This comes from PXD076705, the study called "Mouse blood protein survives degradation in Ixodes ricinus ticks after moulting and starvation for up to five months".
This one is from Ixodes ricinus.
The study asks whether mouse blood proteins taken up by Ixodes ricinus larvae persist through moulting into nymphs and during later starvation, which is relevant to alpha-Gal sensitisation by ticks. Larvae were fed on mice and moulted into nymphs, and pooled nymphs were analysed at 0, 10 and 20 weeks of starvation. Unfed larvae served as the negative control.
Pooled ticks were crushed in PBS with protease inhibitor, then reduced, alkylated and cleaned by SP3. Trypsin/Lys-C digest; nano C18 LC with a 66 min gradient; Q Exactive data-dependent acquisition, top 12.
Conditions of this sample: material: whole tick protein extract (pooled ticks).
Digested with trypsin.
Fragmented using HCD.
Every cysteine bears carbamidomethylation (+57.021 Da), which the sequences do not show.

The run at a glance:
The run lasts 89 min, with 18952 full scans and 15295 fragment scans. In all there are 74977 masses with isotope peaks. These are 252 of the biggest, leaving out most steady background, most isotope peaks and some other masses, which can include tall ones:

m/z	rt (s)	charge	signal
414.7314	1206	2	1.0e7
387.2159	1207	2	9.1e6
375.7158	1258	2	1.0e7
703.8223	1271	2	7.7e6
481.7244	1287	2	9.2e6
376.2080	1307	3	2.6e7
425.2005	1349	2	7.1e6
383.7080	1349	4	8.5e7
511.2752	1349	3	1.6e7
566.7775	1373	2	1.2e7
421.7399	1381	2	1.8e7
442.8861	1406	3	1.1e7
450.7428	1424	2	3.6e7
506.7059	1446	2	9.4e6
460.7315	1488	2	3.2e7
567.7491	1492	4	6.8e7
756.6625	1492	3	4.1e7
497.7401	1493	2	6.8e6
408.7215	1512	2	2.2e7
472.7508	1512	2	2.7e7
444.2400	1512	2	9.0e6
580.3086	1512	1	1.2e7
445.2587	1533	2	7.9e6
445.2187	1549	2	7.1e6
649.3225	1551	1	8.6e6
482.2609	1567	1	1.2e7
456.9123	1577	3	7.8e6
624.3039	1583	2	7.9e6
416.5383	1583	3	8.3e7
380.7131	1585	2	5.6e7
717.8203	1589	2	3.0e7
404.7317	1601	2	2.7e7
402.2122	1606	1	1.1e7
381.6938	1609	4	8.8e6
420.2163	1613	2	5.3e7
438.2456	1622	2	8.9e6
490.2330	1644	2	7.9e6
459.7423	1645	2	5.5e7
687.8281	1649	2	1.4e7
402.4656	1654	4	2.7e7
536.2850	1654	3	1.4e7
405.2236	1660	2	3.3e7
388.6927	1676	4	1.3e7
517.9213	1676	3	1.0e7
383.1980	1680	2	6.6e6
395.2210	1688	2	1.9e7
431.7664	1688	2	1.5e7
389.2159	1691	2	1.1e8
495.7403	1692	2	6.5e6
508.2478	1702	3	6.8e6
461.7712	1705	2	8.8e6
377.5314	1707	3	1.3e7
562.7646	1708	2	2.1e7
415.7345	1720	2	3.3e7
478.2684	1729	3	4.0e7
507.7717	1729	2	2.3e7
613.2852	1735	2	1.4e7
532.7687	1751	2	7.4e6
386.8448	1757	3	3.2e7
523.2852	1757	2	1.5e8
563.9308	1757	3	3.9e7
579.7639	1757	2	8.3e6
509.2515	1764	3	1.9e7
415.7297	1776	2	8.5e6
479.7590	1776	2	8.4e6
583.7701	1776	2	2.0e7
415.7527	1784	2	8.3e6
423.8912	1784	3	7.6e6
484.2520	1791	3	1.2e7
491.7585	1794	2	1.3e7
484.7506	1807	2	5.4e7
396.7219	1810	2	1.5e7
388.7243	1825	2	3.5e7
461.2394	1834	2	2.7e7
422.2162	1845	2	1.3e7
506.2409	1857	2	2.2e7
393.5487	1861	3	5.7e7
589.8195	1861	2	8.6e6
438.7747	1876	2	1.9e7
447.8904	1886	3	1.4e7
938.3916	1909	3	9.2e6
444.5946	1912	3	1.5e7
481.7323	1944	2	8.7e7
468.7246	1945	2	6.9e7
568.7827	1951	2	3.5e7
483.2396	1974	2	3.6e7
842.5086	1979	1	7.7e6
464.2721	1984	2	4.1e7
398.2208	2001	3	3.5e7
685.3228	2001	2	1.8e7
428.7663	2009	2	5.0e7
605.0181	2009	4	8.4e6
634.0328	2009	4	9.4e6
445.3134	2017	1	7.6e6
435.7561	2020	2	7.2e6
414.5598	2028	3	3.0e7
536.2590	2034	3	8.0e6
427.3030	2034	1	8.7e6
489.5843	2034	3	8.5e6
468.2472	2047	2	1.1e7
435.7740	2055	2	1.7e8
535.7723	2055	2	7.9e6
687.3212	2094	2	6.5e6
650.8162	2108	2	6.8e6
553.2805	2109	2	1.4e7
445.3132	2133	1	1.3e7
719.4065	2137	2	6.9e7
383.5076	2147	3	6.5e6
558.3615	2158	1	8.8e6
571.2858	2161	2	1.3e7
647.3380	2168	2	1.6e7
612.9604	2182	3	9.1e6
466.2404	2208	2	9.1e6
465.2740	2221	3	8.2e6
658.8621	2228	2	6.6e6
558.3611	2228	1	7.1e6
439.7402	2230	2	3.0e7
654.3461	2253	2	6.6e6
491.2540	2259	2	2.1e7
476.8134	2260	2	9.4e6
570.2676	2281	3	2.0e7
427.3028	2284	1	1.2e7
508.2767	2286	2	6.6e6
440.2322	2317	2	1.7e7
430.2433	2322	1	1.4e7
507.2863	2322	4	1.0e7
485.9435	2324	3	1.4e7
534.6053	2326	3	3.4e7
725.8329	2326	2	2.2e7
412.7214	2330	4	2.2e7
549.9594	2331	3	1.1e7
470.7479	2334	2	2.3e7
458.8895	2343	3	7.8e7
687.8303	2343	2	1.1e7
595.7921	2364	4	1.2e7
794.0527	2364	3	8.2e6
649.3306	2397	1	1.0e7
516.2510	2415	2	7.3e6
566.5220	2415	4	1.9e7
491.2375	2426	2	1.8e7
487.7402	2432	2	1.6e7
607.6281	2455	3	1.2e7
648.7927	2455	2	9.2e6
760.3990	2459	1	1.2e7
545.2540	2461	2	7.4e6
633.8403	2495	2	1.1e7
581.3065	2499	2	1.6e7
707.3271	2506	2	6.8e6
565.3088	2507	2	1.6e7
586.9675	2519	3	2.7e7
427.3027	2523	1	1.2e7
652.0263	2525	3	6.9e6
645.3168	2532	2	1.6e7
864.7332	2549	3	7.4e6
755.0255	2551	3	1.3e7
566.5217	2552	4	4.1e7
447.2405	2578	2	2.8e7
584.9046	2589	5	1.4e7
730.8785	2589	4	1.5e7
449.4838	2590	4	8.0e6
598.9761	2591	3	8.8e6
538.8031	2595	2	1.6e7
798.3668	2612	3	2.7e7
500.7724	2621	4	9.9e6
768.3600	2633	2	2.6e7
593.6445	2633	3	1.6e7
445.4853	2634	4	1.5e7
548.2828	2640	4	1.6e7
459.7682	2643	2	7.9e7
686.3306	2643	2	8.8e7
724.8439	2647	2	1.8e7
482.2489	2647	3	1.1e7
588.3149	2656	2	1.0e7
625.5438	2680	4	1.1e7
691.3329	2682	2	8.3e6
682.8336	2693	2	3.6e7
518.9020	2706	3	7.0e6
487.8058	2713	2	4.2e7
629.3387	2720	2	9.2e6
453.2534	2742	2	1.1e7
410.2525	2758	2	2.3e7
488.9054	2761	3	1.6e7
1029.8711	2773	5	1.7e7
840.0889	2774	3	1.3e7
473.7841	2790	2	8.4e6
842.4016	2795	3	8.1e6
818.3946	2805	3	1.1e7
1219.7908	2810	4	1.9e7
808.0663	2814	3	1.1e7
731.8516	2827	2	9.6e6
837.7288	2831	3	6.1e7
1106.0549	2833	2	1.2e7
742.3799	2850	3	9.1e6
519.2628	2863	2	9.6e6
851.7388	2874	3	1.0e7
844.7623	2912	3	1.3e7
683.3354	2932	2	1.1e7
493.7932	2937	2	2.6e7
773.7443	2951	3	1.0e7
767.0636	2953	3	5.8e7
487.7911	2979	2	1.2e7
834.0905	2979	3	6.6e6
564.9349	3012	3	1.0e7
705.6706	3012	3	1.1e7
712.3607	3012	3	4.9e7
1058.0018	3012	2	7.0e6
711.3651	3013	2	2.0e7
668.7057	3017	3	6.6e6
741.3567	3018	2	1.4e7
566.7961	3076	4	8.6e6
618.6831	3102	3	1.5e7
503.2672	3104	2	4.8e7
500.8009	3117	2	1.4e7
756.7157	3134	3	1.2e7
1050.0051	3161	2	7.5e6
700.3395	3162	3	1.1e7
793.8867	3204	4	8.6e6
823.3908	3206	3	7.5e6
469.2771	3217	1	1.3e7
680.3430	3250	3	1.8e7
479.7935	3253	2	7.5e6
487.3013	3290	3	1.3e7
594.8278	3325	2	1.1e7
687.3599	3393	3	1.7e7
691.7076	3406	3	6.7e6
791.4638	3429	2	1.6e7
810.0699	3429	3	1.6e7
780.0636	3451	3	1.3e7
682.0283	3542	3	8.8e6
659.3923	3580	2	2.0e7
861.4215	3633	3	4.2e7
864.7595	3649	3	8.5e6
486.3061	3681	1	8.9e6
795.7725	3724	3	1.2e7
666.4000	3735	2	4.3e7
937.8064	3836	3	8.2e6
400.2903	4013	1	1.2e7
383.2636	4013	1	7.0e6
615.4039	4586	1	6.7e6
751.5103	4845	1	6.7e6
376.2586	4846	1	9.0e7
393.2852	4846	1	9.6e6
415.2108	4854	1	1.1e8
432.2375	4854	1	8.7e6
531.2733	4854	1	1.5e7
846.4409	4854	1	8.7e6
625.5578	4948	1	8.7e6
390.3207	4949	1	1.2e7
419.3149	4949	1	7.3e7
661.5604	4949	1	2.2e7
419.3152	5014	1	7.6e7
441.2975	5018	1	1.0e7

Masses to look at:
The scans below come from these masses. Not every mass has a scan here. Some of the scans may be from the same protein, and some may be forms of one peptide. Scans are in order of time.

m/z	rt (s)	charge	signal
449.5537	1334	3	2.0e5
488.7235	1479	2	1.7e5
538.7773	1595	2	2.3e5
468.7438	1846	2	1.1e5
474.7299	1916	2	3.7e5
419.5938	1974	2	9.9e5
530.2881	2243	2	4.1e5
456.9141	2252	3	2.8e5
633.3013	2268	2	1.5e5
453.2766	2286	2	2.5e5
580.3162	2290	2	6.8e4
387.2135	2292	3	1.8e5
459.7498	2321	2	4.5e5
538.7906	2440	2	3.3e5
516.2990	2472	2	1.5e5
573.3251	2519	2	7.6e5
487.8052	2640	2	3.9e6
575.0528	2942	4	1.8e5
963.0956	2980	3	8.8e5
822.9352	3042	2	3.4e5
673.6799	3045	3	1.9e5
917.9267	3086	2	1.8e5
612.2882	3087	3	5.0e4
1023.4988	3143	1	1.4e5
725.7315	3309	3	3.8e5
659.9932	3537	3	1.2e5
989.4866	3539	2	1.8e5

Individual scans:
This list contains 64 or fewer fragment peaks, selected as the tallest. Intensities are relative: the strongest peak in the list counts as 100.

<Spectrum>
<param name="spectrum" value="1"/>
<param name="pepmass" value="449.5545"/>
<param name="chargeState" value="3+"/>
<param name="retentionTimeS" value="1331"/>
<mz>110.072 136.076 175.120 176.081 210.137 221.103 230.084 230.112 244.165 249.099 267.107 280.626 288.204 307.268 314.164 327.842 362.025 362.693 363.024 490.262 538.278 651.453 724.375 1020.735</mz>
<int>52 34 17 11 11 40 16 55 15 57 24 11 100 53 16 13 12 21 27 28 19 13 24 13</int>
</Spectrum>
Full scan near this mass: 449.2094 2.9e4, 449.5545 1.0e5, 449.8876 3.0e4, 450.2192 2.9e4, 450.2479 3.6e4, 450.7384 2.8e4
Matched peaks:
175.12	y1 +R
288.20	y2 +I
490.26	y4 +SD
314.16	y5^2 +H
724.38	y6 +P
362.69	y6^2
267.11	b2 +EH
249.10	b2-H2O
110.07	Imm-H
Possible sequences:
* EHIENPHSDIR (very strong)
From: Pyridoxal kinase (V5GYL4)

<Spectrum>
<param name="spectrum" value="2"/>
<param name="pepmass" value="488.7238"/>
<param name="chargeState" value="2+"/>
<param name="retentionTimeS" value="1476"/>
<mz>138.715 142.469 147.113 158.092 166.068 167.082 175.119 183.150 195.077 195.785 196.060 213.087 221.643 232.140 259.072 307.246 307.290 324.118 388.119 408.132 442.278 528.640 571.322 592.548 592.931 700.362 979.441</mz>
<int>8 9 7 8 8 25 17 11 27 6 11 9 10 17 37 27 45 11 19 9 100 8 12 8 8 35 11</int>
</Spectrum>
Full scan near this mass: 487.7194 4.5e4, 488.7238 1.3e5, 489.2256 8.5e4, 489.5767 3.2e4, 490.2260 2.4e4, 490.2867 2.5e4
Matched peaks:
175.12	y1 +R
232.14	y2 +G
442.28	y4 +PI
221.64	y4^2
571.32	y5 +E
700.36	y6 +E
158.09	y1-NH3
213.09	b2-CH4SO
259.07	b2-H2O
388.12	b3-H2O
Possible sequences:
* EM(+15.99)EEPIGR (very strong)
From: Putative vitellogenin-1 (V5H340)

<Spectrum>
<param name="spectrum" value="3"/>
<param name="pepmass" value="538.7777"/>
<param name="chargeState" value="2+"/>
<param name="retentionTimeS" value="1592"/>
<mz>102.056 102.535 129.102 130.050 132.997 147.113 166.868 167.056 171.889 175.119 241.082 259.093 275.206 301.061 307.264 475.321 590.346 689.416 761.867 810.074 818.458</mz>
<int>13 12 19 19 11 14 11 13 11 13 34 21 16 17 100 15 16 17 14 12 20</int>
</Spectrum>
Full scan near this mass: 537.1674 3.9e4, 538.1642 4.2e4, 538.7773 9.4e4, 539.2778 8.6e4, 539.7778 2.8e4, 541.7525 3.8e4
Matched peaks:
147.11	y1 +K
275.21	y2 +K
475.32	y4 +TV
590.35	y5 +D
689.42	y6 +V
818.46	y7 +E
130.05	b1 +(+42.01)-S
259.09	b2 +E
129.10	y1-H2O
241.08	b2-H2O
102.06	a1
Possible sequences:
* (+42.01)-SEEVDTVKK (very strong)
From: Putative ventricular cardiac muscle cell development (V5HVD8)

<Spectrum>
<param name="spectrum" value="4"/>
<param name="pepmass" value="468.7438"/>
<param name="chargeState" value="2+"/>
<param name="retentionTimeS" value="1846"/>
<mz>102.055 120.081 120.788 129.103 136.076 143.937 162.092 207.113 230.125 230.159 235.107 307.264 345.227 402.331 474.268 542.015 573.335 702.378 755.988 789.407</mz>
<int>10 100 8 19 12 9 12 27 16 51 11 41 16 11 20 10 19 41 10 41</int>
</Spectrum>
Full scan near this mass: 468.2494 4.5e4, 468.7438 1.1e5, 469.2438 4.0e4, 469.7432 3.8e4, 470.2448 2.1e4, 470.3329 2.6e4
Matched peaks:
345.23	y3 +AVR
474.27	y4 +E
573.34	y5 +V
702.38	y6 +E
789.41	y7 +S
235.11	b2 +FS
207.11	a2
102.06	Imm-E
120.08	Imm-F
Possible sequences:
* FSEVEAVR (very strong)
From: Putative secreted salivary gland peptide (A0A0K8RHC2)

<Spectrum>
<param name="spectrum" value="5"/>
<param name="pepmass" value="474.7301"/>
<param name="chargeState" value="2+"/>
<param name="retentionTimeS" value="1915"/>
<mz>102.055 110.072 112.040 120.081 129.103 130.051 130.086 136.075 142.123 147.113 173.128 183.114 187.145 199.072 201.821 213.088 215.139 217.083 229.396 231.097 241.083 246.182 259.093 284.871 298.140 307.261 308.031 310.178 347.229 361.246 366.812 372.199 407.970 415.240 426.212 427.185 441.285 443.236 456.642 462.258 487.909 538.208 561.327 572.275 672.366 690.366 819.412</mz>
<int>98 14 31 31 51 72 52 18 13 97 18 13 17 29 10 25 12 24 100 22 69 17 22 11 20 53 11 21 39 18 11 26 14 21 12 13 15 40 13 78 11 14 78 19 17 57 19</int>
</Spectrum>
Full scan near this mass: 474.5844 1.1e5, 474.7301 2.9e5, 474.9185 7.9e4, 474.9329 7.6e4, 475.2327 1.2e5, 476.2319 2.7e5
Against scan 3, this peptide measures about 128.10 Da lighter. Recurring here: that scan's b1, b2 and y1. Shifted by that mass: scan 3's y4 to 347.23 (y3 here), y5 to 462.26 (y4 here), y6 to 561.33 (y5 here), y7 to 690.37 (y6 here).
Matched peaks:
147.11	y1 +K
246.18	y2 +V
347.23	y3 +T
462.26	y4 +D
561.33	y5 +V
690.37	y6 +E
819.41	y7 +E
130.05	b1 +(+42.01)-S
259.09	b2 +E
129.10	y1-H2O
130.09	y1-NH3
672.37	y6-H2O
241.08	b2-H2O
102.06	a1
231.10	a2
199.07	internal DT-H2O
217.08	internal DT
Possible sequences:
* (+42.01)-SEEVDTVK (very strong)
From: Putative ventricular cardiac muscle cell development (V5HVD8)

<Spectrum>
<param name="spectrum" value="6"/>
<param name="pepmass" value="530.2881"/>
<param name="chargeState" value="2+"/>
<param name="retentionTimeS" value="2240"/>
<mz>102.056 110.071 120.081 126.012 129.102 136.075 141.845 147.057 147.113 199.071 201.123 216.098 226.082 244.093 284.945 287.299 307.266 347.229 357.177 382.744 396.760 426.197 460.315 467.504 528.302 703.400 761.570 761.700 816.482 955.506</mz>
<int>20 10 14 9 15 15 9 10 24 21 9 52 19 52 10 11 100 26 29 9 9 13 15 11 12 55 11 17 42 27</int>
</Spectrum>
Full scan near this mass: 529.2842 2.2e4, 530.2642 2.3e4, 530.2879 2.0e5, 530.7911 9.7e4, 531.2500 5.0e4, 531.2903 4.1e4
Matched peaks:
147.11	y1 +K
347.23	y3 +SL
460.32	y4 +L
703.40	y6 +NE
816.48	y7 +I
244.09	b2 +NE
357.18	b3 +I
129.10	y1-H2O
226.08	b2-H2O
216.10	a2
201.12	internal LS
102.06	Imm-E
Possible sequences:
* NEINELSLK (very strong)
From: Peptidase M3A/M3B catalytic domain-containing protein (A0A0K8R9F9)

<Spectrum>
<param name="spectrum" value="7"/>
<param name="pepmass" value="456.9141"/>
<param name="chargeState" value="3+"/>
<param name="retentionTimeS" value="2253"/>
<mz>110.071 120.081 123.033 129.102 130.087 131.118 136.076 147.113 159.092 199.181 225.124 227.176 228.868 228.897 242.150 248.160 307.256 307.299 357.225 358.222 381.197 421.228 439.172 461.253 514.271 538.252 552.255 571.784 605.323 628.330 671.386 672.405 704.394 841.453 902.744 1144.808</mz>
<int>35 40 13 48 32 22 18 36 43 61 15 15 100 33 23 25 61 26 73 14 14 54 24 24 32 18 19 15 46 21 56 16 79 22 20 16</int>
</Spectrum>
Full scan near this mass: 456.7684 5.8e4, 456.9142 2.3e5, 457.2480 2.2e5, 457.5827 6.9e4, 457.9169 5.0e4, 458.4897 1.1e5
Matched peaks:
147.11	y1 +K
248.16	y2 +T
605.32	y6
704.39	y7 +V
841.45	y8 +H
421.23	y8^2
514.27	y9^2 +W
571.78	y10^2 +D
628.33	y11^2 +L
227.18	b2 +IL
129.10	y1-H2O
130.09	y1-NH3
199.18	a2
439.17	internal DWH
552.26	internal LDWH
110.07	Imm-H
159.09	Imm-W
Possible sequences:
* ILDWHVANTATK (very strong)
From: Transaldolase (A0A0K8RE52)

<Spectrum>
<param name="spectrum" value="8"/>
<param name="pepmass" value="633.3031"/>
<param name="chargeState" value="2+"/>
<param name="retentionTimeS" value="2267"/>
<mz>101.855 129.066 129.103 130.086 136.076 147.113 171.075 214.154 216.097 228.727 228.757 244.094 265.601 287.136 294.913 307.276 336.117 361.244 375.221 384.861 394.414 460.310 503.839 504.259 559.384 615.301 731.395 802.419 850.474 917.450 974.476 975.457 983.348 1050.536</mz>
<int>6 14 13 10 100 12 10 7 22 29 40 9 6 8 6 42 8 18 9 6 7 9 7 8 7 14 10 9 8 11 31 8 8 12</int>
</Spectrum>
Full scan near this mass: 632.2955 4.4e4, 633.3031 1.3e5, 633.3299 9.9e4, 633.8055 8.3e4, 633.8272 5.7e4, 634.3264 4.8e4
Matched peaks:
147.11	y1 +K
375.22	y3 +LD
504.26	y4 +E
731.40	y6 +VQ
802.42	y7 +A
917.45	y8 +D
974.48	y9 +G
129.07	b2 +GA
129.10	y1-H2O
130.09	y1-NH3
615.30	y5-NH3
336.12	internal YGD
136.08	Imm-Y
Possible sequences:
* GAYGDAVQELDK (very strong)
From: Putative n-acetylgalactosamine-6-sulfatase (A0A147BC60)

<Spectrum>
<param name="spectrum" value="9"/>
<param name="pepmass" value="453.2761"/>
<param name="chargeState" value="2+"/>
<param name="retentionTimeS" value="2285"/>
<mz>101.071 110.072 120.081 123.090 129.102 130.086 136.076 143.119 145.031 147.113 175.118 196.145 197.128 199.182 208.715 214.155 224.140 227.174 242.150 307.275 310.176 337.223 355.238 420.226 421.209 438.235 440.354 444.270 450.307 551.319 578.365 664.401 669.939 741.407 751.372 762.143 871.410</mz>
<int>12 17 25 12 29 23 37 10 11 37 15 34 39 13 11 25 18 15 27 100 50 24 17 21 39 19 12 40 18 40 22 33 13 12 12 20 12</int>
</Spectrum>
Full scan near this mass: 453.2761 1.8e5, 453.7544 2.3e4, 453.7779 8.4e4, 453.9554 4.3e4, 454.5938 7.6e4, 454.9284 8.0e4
Matched peaks:
147.11	y1 +K
310.18	y2 +Y
438.24	y3 +Q
551.32	y4 +L
664.40	y5 +L
242.15	b2 +QL
355.24	b3 +L
129.10	y1-H2O
130.09	y1-NH3
420.23	y3-H2O
421.21	y3-NH3
224.14	b2-H2O
337.22	b3-H2O
450.31	b4-H2O
578.37	b5-H2O
101.07	a1
214.16	a2
444.27	parent-H2O^2
199.18	internal LL-CO
227.17	internal LL
136.08	Imm-Y
Possible sequences:
* QLLLQYK (strong)
From: Peptidase M3A/M3B catalytic domain-containing protein (A0A0K8R9F9)

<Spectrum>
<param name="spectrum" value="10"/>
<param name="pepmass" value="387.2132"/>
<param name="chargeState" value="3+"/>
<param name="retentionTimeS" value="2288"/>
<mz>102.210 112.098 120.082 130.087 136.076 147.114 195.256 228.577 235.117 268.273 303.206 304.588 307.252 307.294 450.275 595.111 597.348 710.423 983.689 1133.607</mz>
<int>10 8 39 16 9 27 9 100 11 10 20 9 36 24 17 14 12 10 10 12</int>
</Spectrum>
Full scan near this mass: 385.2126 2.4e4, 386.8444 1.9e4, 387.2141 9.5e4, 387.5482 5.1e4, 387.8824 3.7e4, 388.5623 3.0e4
Matched peaks:
147.11	y1 +K
303.21	y3 +GV
450.28	y4 +F
597.35	y5 +F
710.42	y6 +I
130.09	y1-NH3
120.08	Imm-F
Possible sequences:
* NTPHIFFGVK (very strong)
From: Putative vitellogenin-1 (V5H340)

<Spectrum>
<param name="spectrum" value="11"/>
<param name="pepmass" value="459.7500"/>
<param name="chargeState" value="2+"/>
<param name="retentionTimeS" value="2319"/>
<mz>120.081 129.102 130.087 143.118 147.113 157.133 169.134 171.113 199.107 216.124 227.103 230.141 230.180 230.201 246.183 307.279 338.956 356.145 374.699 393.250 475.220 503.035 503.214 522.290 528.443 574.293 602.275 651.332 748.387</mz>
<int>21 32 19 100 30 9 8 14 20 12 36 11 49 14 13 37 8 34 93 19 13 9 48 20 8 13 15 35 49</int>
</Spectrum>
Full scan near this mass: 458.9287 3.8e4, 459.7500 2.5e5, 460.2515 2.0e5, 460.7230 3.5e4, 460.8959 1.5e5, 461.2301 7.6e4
Matched peaks:
147.11	y1 +K
246.18	y2 +V
393.25	y3 +F
522.29	y4 +E
651.33	y5 +E
748.39	y6 +P
374.70	y6^2
171.11	b2 +GL
129.10	y1-H2O
130.09	y1-NH3
143.12	a2
199.11	internal PE-CO
227.10	internal PE
356.15	internal PEE
503.21	internal PEEF
120.08	Imm-F
Possible sequences:
* GLPEEFVK (very strong)
From: Peptidase M3A/M3B catalytic domain-containing protein (A0A0K8R9F9)

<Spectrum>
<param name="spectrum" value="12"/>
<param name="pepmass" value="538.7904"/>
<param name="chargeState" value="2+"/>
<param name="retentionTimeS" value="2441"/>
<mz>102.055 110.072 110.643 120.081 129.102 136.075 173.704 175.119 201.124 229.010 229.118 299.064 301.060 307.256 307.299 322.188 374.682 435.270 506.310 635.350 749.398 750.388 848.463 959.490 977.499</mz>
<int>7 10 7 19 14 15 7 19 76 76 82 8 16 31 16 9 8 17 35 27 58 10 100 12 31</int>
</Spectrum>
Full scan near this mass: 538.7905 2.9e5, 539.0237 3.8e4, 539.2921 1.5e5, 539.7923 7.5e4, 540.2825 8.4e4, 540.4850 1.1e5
Matched peaks:
175.12	y1 +R
322.19	y2 +F
435.27	y3 +I
506.31	y4 +A
635.35	y5 +E
749.40	y6 +N
848.46	y7 +V
977.50	y8 +E
229.12	b2 +VE
959.49	y8-H2O
201.12	a2
102.06	Imm-E
120.08	Imm-F
Possible sequences:
* VEVNEAIFR (very strong)
From: Transaldolase (A0A0K8RE52)

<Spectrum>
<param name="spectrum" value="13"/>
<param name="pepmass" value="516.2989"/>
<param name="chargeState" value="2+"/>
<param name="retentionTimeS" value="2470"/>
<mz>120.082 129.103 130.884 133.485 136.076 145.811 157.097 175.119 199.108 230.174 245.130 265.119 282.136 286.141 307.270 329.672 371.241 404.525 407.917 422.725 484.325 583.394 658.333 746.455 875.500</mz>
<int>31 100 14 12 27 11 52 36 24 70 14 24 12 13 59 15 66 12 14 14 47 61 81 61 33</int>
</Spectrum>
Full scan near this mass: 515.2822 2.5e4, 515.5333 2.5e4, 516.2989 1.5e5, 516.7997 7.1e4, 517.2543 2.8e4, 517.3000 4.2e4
Matched peaks:
175.12	y1 +R
371.24	y3 +PV
484.33	y4 +I
583.39	y5 +V
746.46	y6 +Y
875.50	y7 +E
157.10	b2 +GV
286.14	b3 +E
129.10	a2
136.08	Imm-Y
Possible sequences:
* GVEYVIPVR (very strong)
From: Putative heat shock protein (A0A131XUG2)

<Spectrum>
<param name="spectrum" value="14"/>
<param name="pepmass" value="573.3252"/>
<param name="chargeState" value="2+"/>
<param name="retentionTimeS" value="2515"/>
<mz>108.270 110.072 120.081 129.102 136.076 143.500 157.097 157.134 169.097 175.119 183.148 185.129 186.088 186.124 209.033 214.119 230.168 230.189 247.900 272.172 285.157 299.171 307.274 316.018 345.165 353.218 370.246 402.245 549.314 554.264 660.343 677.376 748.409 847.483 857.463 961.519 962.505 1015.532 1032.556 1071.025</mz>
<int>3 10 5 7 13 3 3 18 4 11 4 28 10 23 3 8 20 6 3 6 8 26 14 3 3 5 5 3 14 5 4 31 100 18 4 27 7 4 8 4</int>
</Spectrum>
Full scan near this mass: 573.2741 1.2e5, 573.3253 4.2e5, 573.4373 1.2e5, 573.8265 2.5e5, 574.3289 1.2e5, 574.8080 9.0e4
Matched peaks:
175.12	y1 +R
402.25	y3 +NL
549.31	y4 +F
677.38	y5 +Q
748.41	y6 +A
847.48	y7 +V
961.52	y8 +N
1032.56	y9 +A
185.13	b2 +LA
299.17	b3 +N
660.34	y5-NH3
1015.53	y9-NH3
157.13	a2
186.09	internal AN
186.12	internal NV-CO
214.12	internal NV
285.16	internal ANV
120.08	Imm-F
Possible sequences:
* LANVAQFNLR (very strong)
From: Peptidase M3A/M3B catalytic domain-containing protein (A0A0K8R9F9)

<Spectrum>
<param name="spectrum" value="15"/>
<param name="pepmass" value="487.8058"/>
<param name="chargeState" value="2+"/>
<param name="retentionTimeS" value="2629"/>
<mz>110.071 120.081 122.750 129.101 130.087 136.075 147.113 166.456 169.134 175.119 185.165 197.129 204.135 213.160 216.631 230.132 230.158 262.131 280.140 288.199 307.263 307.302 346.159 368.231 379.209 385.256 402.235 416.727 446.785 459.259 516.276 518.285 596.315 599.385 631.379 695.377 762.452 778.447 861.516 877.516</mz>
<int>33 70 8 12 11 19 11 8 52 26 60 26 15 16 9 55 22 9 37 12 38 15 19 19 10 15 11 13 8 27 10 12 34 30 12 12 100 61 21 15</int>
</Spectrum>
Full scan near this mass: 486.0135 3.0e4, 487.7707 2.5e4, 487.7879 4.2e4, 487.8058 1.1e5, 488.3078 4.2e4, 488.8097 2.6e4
Matched peaks:
175.12	y1 +R
288.20	y2 +L
385.26	y3 +P
599.39	y5 +TL
762.45	y6 +Y
861.52	y7 +V
213.16	b2 +IV
368.23	y3-NH3
459.26	b4-H2O
185.17	a2
136.08	Imm-Y
Possible sequences:
* IVYTLPLR (very strong)
From: Putative cuticlin (A0A147BR43)

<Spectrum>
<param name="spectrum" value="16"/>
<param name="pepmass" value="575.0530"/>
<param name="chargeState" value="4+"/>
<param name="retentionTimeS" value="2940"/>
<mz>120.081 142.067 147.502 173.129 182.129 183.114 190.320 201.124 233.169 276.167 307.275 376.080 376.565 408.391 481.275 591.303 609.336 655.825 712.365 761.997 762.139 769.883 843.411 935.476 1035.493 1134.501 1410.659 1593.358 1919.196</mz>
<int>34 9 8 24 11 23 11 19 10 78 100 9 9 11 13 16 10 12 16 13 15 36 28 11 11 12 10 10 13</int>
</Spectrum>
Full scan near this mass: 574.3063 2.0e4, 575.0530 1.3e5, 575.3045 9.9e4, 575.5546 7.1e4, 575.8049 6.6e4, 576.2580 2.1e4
Matched peaks:
276.17	y2 +TR
591.30	y10^2
655.83	y11^2 +E
712.37	y12^2 +L
769.88	y13^2 +D
843.41	y14^2 +F
935.48	y16^2 +AL
481.28	b5-H2O
173.13	internal SL-CO
183.11	internal SL-H2O
201.12	internal SL
120.08	Imm-F
Possible sequences:
* QVSLALFDLELHSRPEADTR (strong)
From: Peptidase M3A/M3B catalytic domain-containing protein (A0A0K8R9F9)

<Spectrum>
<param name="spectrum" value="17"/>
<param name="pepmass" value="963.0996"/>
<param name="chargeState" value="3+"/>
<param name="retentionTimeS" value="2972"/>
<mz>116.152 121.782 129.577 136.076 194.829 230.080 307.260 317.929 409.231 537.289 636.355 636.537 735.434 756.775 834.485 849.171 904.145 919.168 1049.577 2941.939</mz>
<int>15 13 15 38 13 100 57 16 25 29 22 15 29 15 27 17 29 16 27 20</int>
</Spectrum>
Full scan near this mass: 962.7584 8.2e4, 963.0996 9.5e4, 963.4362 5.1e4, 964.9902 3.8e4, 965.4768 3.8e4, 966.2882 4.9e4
Matched peaks:
409.23	y3 +PHR
537.29	y4 +Q
636.36	y5 +V
735.43	y6 +V
834.49	y7 +V
1049.58	y9 +NT
136.08	Imm-Y
Possible sequences:
* SCNTM(+15.99)STDVDDGVEYFNTVVVQPHR via the M+1 peak (strong)
From: Putative cuticlin (A0A147BR43)

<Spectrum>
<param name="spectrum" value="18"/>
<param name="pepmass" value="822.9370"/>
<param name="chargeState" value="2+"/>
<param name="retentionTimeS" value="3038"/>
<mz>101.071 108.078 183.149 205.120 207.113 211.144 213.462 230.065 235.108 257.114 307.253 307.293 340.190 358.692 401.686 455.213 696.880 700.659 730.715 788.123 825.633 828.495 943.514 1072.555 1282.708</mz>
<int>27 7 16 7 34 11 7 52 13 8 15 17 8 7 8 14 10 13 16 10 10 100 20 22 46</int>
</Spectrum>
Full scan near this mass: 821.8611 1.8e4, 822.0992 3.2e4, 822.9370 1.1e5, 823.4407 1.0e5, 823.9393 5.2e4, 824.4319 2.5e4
Matched peaks:
828.50	y8
943.51	y9 +D
1072.56	y10 +E
1282.71	y12 +PL
235.11	b2 +SF
696.88	y13-H2O^2
207.11	a2
183.15	internal PL-CO
211.14	internal PL
340.19	internal PLE
455.21	internal PLED
101.07	Imm-Q
Possible sequences:
* SFQPLEDPGVLSVTR (strong)
From: Transaldolase (A0A0K8RE52)

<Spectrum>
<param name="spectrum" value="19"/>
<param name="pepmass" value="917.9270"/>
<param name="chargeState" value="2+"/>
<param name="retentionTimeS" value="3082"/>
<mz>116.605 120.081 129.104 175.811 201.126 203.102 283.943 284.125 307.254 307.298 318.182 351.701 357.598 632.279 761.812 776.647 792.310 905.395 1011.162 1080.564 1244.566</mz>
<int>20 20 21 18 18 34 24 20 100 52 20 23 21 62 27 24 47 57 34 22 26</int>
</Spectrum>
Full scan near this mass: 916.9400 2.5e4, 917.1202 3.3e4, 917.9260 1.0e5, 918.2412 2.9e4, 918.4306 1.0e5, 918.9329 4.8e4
Matched peaks:
632.28	y5
792.31	y6 +C
905.40	y7 +L
1244.57	y10 +PEI
318.18	b3 +GFI
284.13	internal GPE
120.08	Imm-F
Possible sequences:
* GFITDGPEILCPECAR (strong)
From: Putative ventricular cardiac muscle cell development (V5HVD8)

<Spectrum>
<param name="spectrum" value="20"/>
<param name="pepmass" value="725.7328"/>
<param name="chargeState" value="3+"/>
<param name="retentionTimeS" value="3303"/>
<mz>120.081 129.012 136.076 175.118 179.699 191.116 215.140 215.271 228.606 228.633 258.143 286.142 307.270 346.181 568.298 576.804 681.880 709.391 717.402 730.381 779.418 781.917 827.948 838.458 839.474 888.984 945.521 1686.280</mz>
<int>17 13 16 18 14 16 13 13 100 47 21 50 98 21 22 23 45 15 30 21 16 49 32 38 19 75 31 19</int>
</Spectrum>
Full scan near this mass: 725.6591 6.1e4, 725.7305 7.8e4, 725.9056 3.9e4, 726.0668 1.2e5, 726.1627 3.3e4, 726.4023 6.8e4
Matched peaks:
175.12	y1 +R
576.80	y10^2
681.88	y12^2 +PL
717.40	y13^2 +A
781.92	y14^2 +E
838.46	y15^2 +I
888.98	y16^2 +T
945.52	y17^2 +L
286.14	b3 +DGI
568.30	y10-NH3^2
258.14	a3
215.14	internal LT
Possible sequences:
* DGILTIEAPLPALEAPNRER (strong)
From: Putative heat shock protein (A0A090XAH5)

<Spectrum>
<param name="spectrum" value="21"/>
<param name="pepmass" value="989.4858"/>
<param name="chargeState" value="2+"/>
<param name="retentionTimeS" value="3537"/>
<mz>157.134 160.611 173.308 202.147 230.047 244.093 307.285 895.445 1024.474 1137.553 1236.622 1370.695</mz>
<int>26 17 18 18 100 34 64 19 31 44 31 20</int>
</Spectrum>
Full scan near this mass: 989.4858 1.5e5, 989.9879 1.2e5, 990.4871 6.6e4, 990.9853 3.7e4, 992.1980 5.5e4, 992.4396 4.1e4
Matched peaks:
895.45	y7
1024.47	y8 +E
1137.55	y9 +L
1236.62	y10 +V
157.13	a2
Possible sequences:
* AINEENAVLEFTEEELK (strong)
From: Peptidase M3A/M3B catalytic domain-containing protein (A0A0K8R9F9)

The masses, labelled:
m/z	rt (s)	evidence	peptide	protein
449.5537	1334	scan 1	EHIENPHSDIR	Pyridoxal kinase (V5GYL4)
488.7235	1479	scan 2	EM(+15.99)EEPIGR	Putative vitellogenin-1 (V5H340)
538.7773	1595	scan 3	(+42.01)-SEEVDTVKK	Putative ventricular cardiac muscle cell development (V5HVD8)
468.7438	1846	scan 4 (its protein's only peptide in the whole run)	FSEVEAVR	Putative secreted salivary gland peptide (A0A0K8RHC2) (rests on one peptide)
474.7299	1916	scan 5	(+42.01)-SEEVDTVK	Putative ventricular cardiac muscle cell development (V5HVD8)
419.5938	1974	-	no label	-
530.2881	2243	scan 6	NEINELSLK	Peptidase M3A/M3B catalytic domain-containing protein (A0A0K8R9F9)
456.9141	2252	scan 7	ILDWHVANTATK	Transaldolase (A0A0K8RE52)
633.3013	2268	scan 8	GAYGDAVQELDK	Putative n-acetylgalactosamine-6-sulfatase (A0A147BC60)
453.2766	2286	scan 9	QLLLQYK	Peptidase M3A/M3B catalytic domain-containing protein (A0A0K8R9F9)
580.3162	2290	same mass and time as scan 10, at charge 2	NTPHIFFGVK	Putative vitellogenin-1 (V5H340)
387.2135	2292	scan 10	NTPHIFFGVK	Putative vitellogenin-1 (V5H340)
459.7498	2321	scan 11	GLPEEFVK	Peptidase M3A/M3B catalytic domain-containing protein (A0A0K8R9F9)
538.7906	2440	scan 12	VEVNEAIFR	Transaldolase (A0A0K8RE52)
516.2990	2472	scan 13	GVEYVIPVR	Putative heat shock protein (A0A131XUG2)
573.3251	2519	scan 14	LANVAQFNLR	Peptidase M3A/M3B catalytic domain-containing protein (A0A0K8R9F9)
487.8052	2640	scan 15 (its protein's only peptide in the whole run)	IVYTLPLR	Putative cuticlin (A0A147BR43) (rests on one peptide)
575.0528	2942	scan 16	QVSLALFDLELHSRPEADTR	Peptidase M3A/M3B catalytic domain-containing protein (A0A0K8R9F9)
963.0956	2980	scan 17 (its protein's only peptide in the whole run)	SCNTM(+15.99)STDVDDGVEYFNTVVVQPHR via the M+1 peak	Putative cuticlin (A0A147BR43) (rests on one peptide)
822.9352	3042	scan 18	SFQPLEDPGVLSVTR	Transaldolase (A0A0K8RE52)
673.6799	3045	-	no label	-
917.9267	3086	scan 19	GFITDGPEILCPECAR	Putative ventricular cardiac muscle cell development (V5HVD8)
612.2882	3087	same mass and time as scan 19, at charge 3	GFITDGPEILCPECAR	Putative ventricular cardiac muscle cell development (V5HVD8)
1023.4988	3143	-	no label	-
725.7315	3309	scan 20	DGILTIEAPLPALEAPNRER	Putative heat shock protein (A0A090XAH5)
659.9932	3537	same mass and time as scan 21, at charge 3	AINEENAVLEFTEEELK	Peptidase M3A/M3B catalytic domain-containing protein (A0A0K8R9F9)
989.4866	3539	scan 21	AINEENAVLEFTEEELK	Peptidase M3A/M3B catalytic domain-containing protein (A0A0K8R9F9)

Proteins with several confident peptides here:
- Scans 2 and 10: 2 peptides of Putative vitellogenin-1 (V5H340). These scans cover residues 218-227 and 1248-1255 of its 1693 residues.
- Scans 3, 5 and 19: 3 peptides of Putative ventricular cardiac muscle cell development (V5HVD8). These scans cover residues 2-10 and 317-332 of its 336 residues.
- Scans 6, 9, 11, 14, 16 and 21: 6 peptides of Peptidase M3A/M3B catalytic domain-containing protein (A0A0K8R9F9). These scans cover residues 222-230, 234-258, 364-370 and 597-626 of its 737 residues.
- Scans 7, 12 and 18: 3 peptides of Transaldolase (A0A0K8RE52). These scans cover residues 193-219 and 287-295 of its 331 residues.
- Scans 15 and 17: 2 peptides of Putative cuticlin (A0A147BR43). These scans cover residues 82-114 of its 406 residues.